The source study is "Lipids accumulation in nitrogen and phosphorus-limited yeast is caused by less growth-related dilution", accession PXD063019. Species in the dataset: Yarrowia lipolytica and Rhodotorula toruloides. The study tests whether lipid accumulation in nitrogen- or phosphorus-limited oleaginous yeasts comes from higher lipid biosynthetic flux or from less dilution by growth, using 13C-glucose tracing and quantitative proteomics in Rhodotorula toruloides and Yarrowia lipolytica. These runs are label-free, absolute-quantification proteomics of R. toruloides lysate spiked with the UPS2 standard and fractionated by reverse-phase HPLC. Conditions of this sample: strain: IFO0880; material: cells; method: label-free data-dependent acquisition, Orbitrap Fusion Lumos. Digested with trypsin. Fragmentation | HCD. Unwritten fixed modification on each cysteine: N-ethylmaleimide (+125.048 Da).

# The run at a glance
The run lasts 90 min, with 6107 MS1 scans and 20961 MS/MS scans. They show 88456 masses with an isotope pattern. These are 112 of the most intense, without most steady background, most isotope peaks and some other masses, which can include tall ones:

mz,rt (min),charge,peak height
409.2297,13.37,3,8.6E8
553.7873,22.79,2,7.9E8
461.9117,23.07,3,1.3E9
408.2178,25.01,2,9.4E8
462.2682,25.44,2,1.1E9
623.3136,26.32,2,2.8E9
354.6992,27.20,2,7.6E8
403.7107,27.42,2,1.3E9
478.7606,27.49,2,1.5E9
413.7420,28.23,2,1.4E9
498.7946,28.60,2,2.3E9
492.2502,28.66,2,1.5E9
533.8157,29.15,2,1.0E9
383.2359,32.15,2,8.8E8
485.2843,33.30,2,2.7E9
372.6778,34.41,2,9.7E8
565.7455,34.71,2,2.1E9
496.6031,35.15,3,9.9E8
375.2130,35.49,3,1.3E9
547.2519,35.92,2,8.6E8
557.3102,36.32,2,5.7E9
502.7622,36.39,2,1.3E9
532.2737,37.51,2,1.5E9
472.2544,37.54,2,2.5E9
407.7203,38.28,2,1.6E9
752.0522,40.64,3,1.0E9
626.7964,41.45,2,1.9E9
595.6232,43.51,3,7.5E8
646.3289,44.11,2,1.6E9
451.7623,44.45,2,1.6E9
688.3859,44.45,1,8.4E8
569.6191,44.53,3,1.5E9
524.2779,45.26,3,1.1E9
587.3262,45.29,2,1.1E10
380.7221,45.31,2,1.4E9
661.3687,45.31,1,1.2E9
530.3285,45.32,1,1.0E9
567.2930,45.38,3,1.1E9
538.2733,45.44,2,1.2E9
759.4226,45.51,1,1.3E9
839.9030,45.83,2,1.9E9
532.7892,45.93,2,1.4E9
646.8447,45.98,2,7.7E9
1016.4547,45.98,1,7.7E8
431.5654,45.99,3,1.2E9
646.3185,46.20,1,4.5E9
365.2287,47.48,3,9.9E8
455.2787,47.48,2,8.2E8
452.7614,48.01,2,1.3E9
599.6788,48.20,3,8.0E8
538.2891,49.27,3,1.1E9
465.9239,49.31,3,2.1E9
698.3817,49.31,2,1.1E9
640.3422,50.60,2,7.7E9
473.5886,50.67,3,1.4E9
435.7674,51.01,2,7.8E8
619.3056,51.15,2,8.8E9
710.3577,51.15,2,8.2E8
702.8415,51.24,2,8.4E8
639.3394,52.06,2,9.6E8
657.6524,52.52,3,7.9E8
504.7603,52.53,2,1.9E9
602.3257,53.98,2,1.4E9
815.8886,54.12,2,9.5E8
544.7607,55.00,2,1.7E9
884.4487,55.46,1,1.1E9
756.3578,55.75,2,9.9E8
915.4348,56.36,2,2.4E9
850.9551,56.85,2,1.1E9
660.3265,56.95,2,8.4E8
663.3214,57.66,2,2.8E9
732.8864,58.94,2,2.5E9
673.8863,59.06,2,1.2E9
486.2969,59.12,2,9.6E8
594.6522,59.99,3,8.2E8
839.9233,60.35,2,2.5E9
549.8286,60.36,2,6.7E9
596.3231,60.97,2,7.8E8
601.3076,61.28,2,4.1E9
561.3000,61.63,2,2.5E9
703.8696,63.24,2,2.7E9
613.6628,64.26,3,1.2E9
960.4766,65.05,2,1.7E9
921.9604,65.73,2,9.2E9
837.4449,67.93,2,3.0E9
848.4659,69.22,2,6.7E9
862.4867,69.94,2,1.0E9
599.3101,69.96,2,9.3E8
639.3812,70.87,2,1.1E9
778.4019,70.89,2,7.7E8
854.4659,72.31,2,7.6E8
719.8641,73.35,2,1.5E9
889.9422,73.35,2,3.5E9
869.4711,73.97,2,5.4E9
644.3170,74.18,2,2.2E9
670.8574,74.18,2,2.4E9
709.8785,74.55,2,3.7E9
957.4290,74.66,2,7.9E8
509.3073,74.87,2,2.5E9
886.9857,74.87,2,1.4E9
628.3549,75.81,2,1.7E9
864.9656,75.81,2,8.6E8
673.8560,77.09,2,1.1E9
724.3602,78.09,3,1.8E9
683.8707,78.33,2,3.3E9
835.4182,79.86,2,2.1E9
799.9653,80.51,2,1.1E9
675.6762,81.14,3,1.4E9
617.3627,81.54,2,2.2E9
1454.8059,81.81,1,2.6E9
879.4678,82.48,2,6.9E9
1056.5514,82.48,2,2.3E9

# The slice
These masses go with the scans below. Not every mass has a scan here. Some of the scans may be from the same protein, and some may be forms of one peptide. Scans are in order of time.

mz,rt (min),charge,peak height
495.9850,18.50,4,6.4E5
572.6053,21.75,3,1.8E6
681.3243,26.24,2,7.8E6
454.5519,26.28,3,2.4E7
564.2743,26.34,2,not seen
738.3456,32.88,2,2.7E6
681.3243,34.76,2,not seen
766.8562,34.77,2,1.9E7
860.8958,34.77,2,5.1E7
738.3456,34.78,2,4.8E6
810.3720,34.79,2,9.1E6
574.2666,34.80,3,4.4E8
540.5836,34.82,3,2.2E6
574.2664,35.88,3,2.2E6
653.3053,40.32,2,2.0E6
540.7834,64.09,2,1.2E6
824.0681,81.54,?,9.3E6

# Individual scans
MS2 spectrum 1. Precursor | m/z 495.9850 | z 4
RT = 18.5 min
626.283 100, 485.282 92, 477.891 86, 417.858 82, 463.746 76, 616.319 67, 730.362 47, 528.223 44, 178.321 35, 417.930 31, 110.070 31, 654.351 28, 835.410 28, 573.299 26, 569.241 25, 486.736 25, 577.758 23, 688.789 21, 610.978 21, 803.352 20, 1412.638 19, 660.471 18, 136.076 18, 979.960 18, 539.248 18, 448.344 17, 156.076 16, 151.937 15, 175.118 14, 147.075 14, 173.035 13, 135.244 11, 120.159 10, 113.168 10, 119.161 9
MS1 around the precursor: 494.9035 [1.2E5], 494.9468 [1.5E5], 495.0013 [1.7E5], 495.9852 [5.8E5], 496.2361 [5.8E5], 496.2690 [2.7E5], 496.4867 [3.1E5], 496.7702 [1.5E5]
Matches:
1. TRGVAMNPVDHPHGGGNHQ 90%
Peak identities:
ion	m/z
y12++	626.283
b5+	485.282
y12+++	417.858
b9++	463.746
b6+	616.319
b7+	730.362
y10++	528.223
immonium H	110.070
y6+	569.241
y11++	577.758
y8+	803.352
y1+	147.075

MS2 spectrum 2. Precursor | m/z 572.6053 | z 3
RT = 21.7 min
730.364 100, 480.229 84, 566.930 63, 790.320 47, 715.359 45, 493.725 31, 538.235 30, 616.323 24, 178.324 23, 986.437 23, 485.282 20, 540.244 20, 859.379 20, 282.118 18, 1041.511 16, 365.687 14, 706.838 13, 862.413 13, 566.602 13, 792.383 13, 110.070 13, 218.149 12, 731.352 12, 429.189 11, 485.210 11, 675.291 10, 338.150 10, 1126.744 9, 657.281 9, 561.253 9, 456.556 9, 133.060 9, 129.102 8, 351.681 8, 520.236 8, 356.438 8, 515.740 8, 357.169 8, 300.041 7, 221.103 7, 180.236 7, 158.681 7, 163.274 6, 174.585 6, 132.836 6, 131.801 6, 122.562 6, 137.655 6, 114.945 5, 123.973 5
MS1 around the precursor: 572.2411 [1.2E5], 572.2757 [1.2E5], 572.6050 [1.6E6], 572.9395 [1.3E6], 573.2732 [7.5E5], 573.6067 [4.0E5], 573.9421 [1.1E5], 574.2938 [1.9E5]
Relative to scan 1, the neutral mass is about 265.12 Da lighter. Shared peaks include that scan's b5+, b6+ and b7+. Shifted by that mass, divided by the ion's charge: that scan's y8+ to 538.235 (y6+ here), y12++ to 493.725 (y10++ here).
Matches:
1. TRGVAMNPVDHPHGGGN 99%
Peak identities:
ion	m/z
b7+	730.364
p-NH3+++	566.930
y8+	790.320
y10++	493.725
y6+	538.235
b6+	616.323
y10+	986.437
b5+	485.282
b10+	1041.511
b7++	365.687
b13++	706.838
p-H2O+++	566.602
b16++	792.383
immonium H	110.070
y10-NH3++	485.210
y7+	675.291
y7++	338.150
y1+	133.060
b7-NH3++	357.169

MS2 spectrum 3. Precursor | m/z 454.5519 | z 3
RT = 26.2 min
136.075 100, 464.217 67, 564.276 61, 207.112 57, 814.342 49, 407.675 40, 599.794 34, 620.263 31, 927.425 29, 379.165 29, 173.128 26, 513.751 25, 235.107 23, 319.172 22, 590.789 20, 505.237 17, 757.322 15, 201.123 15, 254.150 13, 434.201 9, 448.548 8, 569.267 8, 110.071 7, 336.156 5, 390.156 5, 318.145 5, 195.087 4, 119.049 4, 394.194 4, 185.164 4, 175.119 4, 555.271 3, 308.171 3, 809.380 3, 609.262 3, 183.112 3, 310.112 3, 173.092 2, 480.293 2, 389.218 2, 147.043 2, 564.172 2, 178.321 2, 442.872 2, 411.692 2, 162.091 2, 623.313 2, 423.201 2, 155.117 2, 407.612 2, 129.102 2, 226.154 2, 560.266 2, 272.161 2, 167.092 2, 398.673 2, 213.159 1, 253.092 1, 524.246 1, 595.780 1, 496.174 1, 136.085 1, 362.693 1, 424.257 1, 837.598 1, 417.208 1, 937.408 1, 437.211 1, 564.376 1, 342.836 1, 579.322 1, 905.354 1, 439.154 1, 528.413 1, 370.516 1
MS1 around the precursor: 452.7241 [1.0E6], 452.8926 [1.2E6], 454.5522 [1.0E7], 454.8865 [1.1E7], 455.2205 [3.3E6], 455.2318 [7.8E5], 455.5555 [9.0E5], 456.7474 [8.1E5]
Matches:
1. YATVIGHDADSGR 99%
Peak identities:
ion	m/z
immonium Y	136.075
y9++	464.217
y11++	564.276
a2+	207.112
y8+	814.342
y8++	407.675
y12++	599.794
y6+	620.263
y9+	927.425
y7++	379.165
TV-CO internal	173.128
y10++	513.751
b2+	235.107
y3+	319.172
y12-H2O++	590.789
y5+	505.237
y7+	757.322
TV internal	201.123
ATV-H2O internal	254.150
y4+	434.201
p-H2O+++	448.548
immonium H	110.071
b3+	336.156
b3-H2O+	318.145
GH internal	195.087
VI-CO internal	185.164
y1+	175.119
y11-H2O++	555.271
IGH internal	308.171
TV-H2O internal	183.112
GHD internal	310.112
AT internal	173.092
IGHD internal	423.201
ATV internal	272.161
GH-CO internal	167.092
y8-H2O++	398.673
VI internal	213.159
HD internal	253.092
b7-H2O++	362.693
y10+++	342.836
HDAD internal	439.154

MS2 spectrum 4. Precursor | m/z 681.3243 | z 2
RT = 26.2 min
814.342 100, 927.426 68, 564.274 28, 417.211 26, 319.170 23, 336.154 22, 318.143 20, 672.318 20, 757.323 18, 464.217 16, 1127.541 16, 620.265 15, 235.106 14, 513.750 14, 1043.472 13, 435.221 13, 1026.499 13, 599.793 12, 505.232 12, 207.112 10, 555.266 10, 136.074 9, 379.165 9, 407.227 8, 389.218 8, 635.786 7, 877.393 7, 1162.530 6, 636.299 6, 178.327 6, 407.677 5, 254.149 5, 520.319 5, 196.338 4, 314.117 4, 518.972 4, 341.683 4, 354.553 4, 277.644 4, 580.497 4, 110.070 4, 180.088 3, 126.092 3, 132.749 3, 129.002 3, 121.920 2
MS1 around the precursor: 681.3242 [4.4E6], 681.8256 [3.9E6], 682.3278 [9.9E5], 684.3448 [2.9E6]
Same neutral mass as scan 3, at another charge and at about the same time. The peaks in common include scan 3's y7++, y8+, y8++, y9+, y9++, y10++, y11++ and y12++.
Matches:
1. YATVIGHDADSGR 99%
Peak identities:
ion	m/z
y8+	814.342
y9+	927.426
y11++	564.274
b4-H2O+	417.211
y3+	319.170
b3+	336.154
b3-H2O+	318.143
p-H2O++	672.318
y7+	757.323
y9++	464.217
y11+	1127.541
y6+	620.265
b2+	235.106
y10++	513.750
b10+	1043.472
b4+	435.221
y10+	1026.499
y12++	599.793
y5+	505.232
a2+	207.112
y11-H2O++	555.266
immonium Y	136.074
y7++	379.165
a4+	407.227
y8++	407.677
immonium H	110.070

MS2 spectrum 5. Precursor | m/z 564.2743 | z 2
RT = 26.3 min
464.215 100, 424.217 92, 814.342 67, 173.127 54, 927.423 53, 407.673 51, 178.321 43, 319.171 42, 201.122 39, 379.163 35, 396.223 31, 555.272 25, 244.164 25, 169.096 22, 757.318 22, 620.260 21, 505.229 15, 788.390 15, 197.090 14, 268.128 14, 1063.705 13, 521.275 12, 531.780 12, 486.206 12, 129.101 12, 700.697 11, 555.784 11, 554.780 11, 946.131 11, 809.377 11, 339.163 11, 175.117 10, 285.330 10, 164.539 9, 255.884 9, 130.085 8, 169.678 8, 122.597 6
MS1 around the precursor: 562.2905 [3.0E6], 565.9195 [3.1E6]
Against scan 3, the neutral mass is about 234.10 Da lighter. Recurring here: that scan's y5+, y6+, y7+, y7++, y8+, y8++, y9+ and y9++.
Matches:
1. TVIGHDADSGR 99%
Peak identities:
ion	m/z
y9++	464.215
y8+	814.342
a2+	173.127
y9+	927.423
y8++	407.673
y3+	319.171
b2+	201.122
y7++	379.163
p-H2O++	555.272
y7+	757.318
y6+	620.260
y5+	505.229
b8+	809.377
y1+	175.117

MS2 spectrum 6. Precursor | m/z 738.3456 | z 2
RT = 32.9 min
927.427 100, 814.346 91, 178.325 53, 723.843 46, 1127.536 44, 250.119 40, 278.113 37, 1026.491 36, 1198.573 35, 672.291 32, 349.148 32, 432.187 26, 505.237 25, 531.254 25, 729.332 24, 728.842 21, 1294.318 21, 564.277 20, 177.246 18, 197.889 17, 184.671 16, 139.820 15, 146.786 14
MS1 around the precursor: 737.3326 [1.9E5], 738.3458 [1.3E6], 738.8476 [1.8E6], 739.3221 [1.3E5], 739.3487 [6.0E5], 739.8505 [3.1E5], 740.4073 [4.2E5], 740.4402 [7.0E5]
Compared with scan 4, the neutral mass is about 114.04 Da heavier. Recurring here: scan 4's y5+, y8+, y9+, y10+, y11+ and y11++. Shifted by that mass: scan 4's b2+ to 349.148 (b3+ here).
Matches:
1. NYATVIGHDADSGR 90%
Peak identities:
ion	m/z
y9+	927.427
y8+	814.346
y11+	1127.536
a2+	250.119
b2+	278.113
y10+	1026.491
y12+	1198.573
b3+	349.148
b4-H2O+	432.187
y5+	505.237
b5-H2O+	531.254
p-H2O++	729.332
y11++	564.277

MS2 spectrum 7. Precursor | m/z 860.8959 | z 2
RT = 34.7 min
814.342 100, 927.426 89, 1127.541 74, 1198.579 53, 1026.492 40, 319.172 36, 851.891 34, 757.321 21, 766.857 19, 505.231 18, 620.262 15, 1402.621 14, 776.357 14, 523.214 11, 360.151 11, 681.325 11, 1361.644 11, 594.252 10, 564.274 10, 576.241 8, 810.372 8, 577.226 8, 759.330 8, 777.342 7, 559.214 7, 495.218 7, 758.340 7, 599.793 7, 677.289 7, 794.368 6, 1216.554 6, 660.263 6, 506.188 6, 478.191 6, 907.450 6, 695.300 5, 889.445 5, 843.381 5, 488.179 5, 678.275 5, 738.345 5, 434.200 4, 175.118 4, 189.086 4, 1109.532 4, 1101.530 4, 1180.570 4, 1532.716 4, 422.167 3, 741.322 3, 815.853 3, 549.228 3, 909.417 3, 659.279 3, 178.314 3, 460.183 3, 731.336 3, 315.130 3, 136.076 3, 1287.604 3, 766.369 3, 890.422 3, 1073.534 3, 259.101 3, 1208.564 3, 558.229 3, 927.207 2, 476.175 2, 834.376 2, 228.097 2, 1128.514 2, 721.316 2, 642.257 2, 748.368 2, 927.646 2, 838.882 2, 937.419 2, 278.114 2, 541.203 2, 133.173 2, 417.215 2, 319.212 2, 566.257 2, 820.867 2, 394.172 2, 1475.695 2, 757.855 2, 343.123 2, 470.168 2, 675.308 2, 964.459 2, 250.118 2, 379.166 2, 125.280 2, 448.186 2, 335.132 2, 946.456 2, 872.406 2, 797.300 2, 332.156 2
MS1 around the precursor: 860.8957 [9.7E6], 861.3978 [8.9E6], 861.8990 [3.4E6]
Against scan 6, the neutral mass is about 245.10 Da heavier. Recurring here: that scan's y5+, y8+, y9+, y10+, y11+, y11++ and y12+. Shifted by that mass: that scan's b2+ to 523.214 (b5+ here), b3+ to 594.252 (b6+ here).
Matches:
1. TSGNYATVIGHDADSGR 99%
Peak identities:
ion	m/z
y8+	814.342
y9+	927.426
y11+	1127.541
y12+	1198.579
y10+	1026.492
y3+	319.172
p-H2O++	851.891
y7+	757.321
y15++	766.857
y5+	505.231
y6+	620.262
b14+	1402.621
b8-H2O+	776.357
b5+	523.214
b4+	360.151
y13++	681.325
y13+	1361.644
b6+	594.252
y11++	564.274
b6-H2O+	576.241
y16++	810.372
b6-NH3+	577.226
b8-NH3+	777.342
a5+	495.218
y15-NH3++	758.340
y12++	599.793
b7-H2O+	677.289
b8+	794.368
b12+	1216.554
b5-NH3+	506.188
b9+	907.450
b7+	695.300
b9-H2O+	889.445
b7-NH3+	678.275
y14++	738.345
y4+	434.200
y1+	175.118
b2+	189.086
y11-H2O+	1109.532
b11+	1101.530
y12-H2O+	1180.570
y15+	1532.716
SGNY internal	422.167
y9-H2O+	909.417
immonium Y	136.076
b13+	1287.604
a8+	766.369
b9-NH3+	890.422
a11+	1073.534
SGN internal	259.101
b3-H2O+	228.097
NY internal	278.114
a6+	566.257
y14+	1475.695
y15-H2O++	757.855
b4-NH3+	343.123
NY-CO internal	250.118
GNY internal	335.132
b10-H2O+	946.456
a4+	332.156

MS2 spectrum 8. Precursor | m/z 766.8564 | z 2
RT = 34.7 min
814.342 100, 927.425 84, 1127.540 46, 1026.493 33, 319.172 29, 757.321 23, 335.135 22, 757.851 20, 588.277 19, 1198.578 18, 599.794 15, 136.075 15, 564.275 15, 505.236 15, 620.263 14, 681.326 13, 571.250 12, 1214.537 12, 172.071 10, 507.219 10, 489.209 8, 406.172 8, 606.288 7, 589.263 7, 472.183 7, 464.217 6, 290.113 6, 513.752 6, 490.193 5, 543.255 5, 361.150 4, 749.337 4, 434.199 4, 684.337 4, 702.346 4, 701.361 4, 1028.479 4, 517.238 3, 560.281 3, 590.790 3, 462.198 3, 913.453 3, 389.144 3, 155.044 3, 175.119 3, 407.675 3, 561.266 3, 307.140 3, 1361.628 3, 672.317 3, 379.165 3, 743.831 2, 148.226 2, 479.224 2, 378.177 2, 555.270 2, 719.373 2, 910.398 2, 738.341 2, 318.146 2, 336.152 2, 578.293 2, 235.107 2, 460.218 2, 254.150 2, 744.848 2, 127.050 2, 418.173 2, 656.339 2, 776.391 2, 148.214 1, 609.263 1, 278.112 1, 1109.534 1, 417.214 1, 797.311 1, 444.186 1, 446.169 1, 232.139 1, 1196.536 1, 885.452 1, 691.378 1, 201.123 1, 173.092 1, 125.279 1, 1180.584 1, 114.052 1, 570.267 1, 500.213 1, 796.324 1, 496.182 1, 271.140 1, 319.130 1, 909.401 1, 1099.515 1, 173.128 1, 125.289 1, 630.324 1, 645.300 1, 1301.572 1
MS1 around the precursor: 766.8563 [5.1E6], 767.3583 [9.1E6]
Against scan 6, the neutral mass is about 57.02 Da heavier. Shared peaks include that scan's y5+, y8+, y9+, y10+, y11+, y11++ and y12+. Shifted by that mass: that scan's b2+ to 335.135 (b3+ here), b3+ to 406.172 (b4+ here).
Matches:
1. GNYATVIGHDADSGR 99%
Peak identities:
ion	m/z
y8+	814.342
y9+	927.425
y11+	1127.540
y10+	1026.493
y3+	319.172
y7+	757.321
b3+	335.135
p-H2O++	757.851
b6-H2O+	588.277
y12+	1198.578
y12++	599.794
immonium Y	136.075
y11++	564.275
y5+	505.236
y6+	620.263
y13++	681.326
b12+	1214.537
b2+	172.071
b5+	507.219
b5-H2O+	489.209
b4+	406.172
b6+	606.288
b6-NH3+	589.263
y9++	464.217
y10++	513.752
b5-NH3+	490.193
y4+	434.199
b7-NH3+	702.346
b7-H2O+	701.361
b10+	1028.479
y12-H2O++	590.790
b9+	913.453
b4-NH3+	389.144
b2-NH3+	155.044
y1+	175.119
y8++	407.675
a3+	307.140
y13-H2O++	672.317
y7++	379.165
a5+	479.224
a4+	378.177
y11-H2O++	555.270
b7+	719.373
y9-NH3+	910.398
y14++	738.341
YAT-H2O internal	318.146
YAT internal	336.152
a6+	578.293
YA internal	235.107
b8+	776.391
NY internal	278.112
y11-H2O+	1109.534
y8-NH3+	797.311
y2+	232.139
b12-H2O+	1196.536
a9+	885.452
a7+	691.378
TV internal	201.123
AT internal	173.092
y8-H2O+	796.324
b11+	1099.515
TV-CO internal	173.128
b13+	1301.572

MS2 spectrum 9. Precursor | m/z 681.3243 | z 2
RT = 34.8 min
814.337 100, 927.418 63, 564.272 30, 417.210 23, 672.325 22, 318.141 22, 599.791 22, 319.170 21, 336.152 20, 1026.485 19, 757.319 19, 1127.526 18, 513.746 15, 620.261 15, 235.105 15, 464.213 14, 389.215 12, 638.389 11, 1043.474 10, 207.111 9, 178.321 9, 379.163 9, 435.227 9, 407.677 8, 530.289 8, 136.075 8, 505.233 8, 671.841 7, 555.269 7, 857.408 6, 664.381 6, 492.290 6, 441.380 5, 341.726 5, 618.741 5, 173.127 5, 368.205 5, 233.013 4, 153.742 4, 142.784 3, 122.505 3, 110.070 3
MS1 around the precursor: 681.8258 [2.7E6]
Same precursor as scan 4, but 9 min later. The peaks in common include scan 4's y8++, y9+, y9++, y10+, y10++, y11+, y11++ and y12++.
Matches:
1. YATVIGHDADSGR 99%
Peak identities:
ion	m/z
y8+	814.337
y9+	927.418
y11++	564.272
b4-H2O+	417.210
p-H2O++	672.325
b3-H2O+	318.141
y12++	599.791
y3+	319.170
b3+	336.152
y10+	1026.485
y7+	757.319
y11+	1127.526
y10++	513.746
y6+	620.261
b2+	235.105
y9++	464.213
b10+	1043.474
a2+	207.111
y7++	379.163
b4+	435.227
y8++	407.677
b5-H2O+	530.289
immonium Y	136.075
y5+	505.233
y11-H2O++	555.269
b8+	857.408
immonium H	110.070

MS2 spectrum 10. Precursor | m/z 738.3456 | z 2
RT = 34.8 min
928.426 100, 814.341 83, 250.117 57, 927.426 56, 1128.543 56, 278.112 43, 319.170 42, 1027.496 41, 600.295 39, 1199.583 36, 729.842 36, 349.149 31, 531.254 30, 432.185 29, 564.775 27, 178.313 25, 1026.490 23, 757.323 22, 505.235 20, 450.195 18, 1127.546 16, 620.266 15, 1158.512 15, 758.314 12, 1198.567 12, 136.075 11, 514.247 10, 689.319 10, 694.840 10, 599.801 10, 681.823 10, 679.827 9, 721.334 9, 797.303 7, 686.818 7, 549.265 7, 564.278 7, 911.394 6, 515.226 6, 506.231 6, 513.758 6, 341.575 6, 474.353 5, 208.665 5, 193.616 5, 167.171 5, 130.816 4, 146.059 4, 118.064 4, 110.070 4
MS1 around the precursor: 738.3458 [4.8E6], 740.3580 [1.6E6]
Same precursor as scan 6, but 2 min later. Recurring here: that scan's b3+, y5+, y8+, y9+, y10+, y11+, y11++ and y12+.
Matches:
1. NYATVIGHDADSGR 99%
Peak identities:
ion	m/z
y8+	814.341
a2+	250.117
y9+	927.426
b2+	278.112
y3+	319.170
p-NH3++	729.842
b3+	349.149
b5-H2O+	531.254
b4-H2O+	432.185
y10+	1026.490
y7+	757.323
y5+	505.235
b4+	450.195
y11+	1127.546
y6+	620.266
y12+	1198.567
immonium Y	136.075
y12++	599.801
y8-NH3+	797.303
b5+	549.265
y11++	564.278
y10++	513.758
immonium H	110.070

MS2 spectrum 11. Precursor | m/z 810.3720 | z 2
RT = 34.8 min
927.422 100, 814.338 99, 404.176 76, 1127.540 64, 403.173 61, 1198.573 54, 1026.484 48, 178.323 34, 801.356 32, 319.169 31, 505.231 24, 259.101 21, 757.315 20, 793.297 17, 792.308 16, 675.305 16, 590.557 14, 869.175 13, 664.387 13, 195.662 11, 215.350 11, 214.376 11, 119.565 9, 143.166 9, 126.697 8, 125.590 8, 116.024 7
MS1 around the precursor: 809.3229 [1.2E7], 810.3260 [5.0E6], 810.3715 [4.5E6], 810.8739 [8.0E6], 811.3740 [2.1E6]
Compared with scan 8, the neutral mass is about 87.03 Da heavier. The two peak together, so the shorter may have broken off the longer in the ion source. Recurring here: scan 8's y3+, y5+, y7+, y8+, y9+, y10+, y11+ and y12+. Shifted by that mass: scan 8's b2+ to 259.101 (b3+ here).
Matches:
1. SGNYATVIGHDADSGR 99%
Peak identities:
ion	m/z
y9+	927.422
y8+	814.338
y11+	1127.540
y12+	1198.573
y10+	1026.484
p-H2O++	801.356
y3+	319.169
y5+	505.231
b3+	259.101
y7+	757.315
b7-H2O+	675.305

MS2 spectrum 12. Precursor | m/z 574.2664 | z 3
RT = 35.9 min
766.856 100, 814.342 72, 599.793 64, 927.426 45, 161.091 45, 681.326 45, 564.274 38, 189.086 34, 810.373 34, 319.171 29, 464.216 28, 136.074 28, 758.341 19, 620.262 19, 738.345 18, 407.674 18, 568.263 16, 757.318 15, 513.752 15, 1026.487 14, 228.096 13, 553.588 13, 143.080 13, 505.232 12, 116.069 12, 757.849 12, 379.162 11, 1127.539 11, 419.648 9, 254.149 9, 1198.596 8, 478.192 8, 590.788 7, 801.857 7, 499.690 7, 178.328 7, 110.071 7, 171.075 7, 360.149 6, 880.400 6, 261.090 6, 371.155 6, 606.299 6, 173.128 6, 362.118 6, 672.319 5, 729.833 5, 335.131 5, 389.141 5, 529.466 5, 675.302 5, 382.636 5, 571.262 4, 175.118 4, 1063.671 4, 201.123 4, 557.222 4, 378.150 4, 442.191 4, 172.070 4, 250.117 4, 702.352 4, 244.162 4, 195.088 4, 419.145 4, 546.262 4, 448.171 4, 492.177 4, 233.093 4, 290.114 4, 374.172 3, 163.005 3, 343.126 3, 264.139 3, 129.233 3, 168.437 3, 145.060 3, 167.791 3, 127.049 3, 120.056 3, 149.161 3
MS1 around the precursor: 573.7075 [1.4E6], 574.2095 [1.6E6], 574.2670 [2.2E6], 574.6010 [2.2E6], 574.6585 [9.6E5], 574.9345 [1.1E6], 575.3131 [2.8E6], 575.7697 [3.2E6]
The same neutral mass as scan 7, at another charge. Shared peaks include scan 7's y10+, y11+, y11++, y12++, y13++, y14++, y15++ and y16++.
Matches:
1. TSGNYATVIGHDADSGR 99%
Peak identities:
ion	m/z
y15++	766.856
y8+	814.342
y12++	599.793
y9+	927.426
a2+	161.091
y13++	681.326
y11++	564.274
b2+	189.086
y16++	810.373
y3+	319.171
y9++	464.216
immonium Y	136.074
y15-NH3++	758.341
y6+	620.262
y14++	738.345
y8++	407.674
p-H2O+++	568.263
y7+	757.318
y10++	513.752
y10+	1026.487
b3-H2O+	228.096
y5+	505.232
y15-H2O++	757.849
y7++	379.162
y11+	1127.539
y12-H2O++	590.788
y16-NH3++	801.857
immonium H	110.071
b2-H2O+	171.075
b4+	360.149
TV-CO internal	173.128
y13-H2O++	672.319
y14-NH3++	729.833
GNY internal	335.131
y1+	175.118
TV internal	201.123
GN internal	172.070
GH internal	195.088
b4-NH3+	343.126
SG internal	145.060
SG-H2O internal	127.049

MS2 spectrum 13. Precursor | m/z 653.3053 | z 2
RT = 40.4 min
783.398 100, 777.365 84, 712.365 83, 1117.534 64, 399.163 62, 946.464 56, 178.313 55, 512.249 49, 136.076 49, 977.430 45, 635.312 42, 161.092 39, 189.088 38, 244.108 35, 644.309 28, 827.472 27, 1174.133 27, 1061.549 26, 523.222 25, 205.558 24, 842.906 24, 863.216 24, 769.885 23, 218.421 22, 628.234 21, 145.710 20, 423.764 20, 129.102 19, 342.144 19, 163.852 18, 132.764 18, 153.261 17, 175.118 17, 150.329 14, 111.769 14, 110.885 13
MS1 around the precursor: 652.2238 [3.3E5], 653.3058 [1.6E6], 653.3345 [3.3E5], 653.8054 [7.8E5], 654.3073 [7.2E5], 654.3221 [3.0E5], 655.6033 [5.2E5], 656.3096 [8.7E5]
Against scan 7, the neutral mass is about 415.18 Da lighter. The peaks in common include scan 7's b2+ and b5+. Moved by the same mass: that scan's y7+ to 342.144 (y3+ here), y8+ to 399.163 (y4+ here), y9+ to 512.249 (y5+ here), y11+ to 712.365 (y7+ here), y12+ to 783.398 (y8+ here).
Matches:
1. TSGNYATVIGHDA 99%
Peak identities:
ion	m/z
y8+	783.398
y7+	712.365
y11+	1117.534
y4+	399.163
y9+	946.464
y5+	512.249
immonium Y	136.076
a2+	161.092
b2+	189.088
p-H2O++	644.309
b5+	523.222
y3+	342.144

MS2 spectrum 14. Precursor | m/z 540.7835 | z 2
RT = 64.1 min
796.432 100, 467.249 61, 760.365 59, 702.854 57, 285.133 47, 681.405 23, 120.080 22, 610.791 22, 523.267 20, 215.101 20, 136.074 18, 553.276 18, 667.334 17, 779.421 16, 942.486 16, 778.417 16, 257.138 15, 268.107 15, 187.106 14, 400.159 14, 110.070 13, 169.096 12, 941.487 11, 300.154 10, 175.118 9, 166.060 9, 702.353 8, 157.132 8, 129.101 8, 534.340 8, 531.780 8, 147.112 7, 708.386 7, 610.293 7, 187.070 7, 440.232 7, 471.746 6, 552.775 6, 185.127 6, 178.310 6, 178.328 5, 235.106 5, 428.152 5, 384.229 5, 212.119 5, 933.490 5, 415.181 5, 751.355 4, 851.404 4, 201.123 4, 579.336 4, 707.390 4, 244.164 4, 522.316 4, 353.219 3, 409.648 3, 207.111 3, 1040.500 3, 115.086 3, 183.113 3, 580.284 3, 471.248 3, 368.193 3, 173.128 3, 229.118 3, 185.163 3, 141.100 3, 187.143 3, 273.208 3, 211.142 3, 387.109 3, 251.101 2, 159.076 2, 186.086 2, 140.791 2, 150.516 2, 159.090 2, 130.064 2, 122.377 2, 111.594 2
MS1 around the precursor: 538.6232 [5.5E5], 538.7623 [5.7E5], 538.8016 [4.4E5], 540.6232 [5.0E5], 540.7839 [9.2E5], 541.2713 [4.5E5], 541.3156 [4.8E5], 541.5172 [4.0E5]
Matches:
1. FHDFVFLR 75%
2. something else 25%
Peak identities:
ion	m/z
y6+	796.432
y7++	467.249
b2+	285.133
y5+	681.405
immonium F	120.080
y6-H2O+	778.417
a2+	257.138
b3+	400.159
immonium H	110.070
y1+	175.118
y4+	534.340
p-H2O++	531.780
y7+	933.490

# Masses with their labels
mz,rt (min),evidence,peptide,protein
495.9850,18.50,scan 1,TRGVAMNPVDHPHGGGNHQ,60S ribosomal protein L2 (A0A061BIG9)
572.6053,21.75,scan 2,TRGVAMNPVDHPHGGGN,60S ribosomal protein L2 (A0A061BIG9)
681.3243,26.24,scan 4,YATVIGHDADSGR,60S ribosomal protein L2 (A0A061BIG9)
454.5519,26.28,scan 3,YATVIGHDADSGR,60S ribosomal protein L2 (A0A061BIG9)
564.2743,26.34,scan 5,TVIGHDADSGR,60S ribosomal protein L2 (A0A061BIG9)
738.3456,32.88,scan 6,NYATVIGHDADSGR,60S ribosomal protein L2 (A0A061BIG9)
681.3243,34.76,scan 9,YATVIGHDADSGR,60S ribosomal protein L2 (A0A061BIG9)
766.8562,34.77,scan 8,GNYATVIGHDADSGR,60S ribosomal protein L2 (A0A061BIG9)
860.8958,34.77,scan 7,TSGNYATVIGHDADSGR,60S ribosomal protein L2 (A0A061BIG9)
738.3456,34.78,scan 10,NYATVIGHDADSGR,60S ribosomal protein L2 (A0A061BIG9)
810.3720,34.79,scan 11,SGNYATVIGHDADSGR,60S ribosomal protein L2 (A0A061BIG9)
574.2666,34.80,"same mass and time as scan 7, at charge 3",TSGNYATVIGHDADSGR,60S ribosomal protein L2 (A0A061BIG9)
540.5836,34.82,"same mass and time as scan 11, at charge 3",SGNYATVIGHDADSGR,60S ribosomal protein L2 (A0A061BIG9)
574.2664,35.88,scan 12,TSGNYATVIGHDADSGR,60S ribosomal protein L2 (A0A061BIG9)
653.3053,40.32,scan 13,TSGNYATVIGHDA,60S ribosomal protein L2 (A0A061BIG9)
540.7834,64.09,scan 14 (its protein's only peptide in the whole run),FHDFVFLR (uncertain),"Sorting nexin-4 (A0A0K3C777), if the peptide is right (rests on one peptide)"
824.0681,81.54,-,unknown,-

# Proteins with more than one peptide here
- Scans 1, 2, 3, 4, 5, 6, 7, 8, 9, 10, 11, 12 and 13: 9 peptides of 60S ribosomal protein L2 (FGENESH: predicted gene_1.22, A0A061BIG9). These scans cover residues 128-144 and 198-216 of its 254 residues.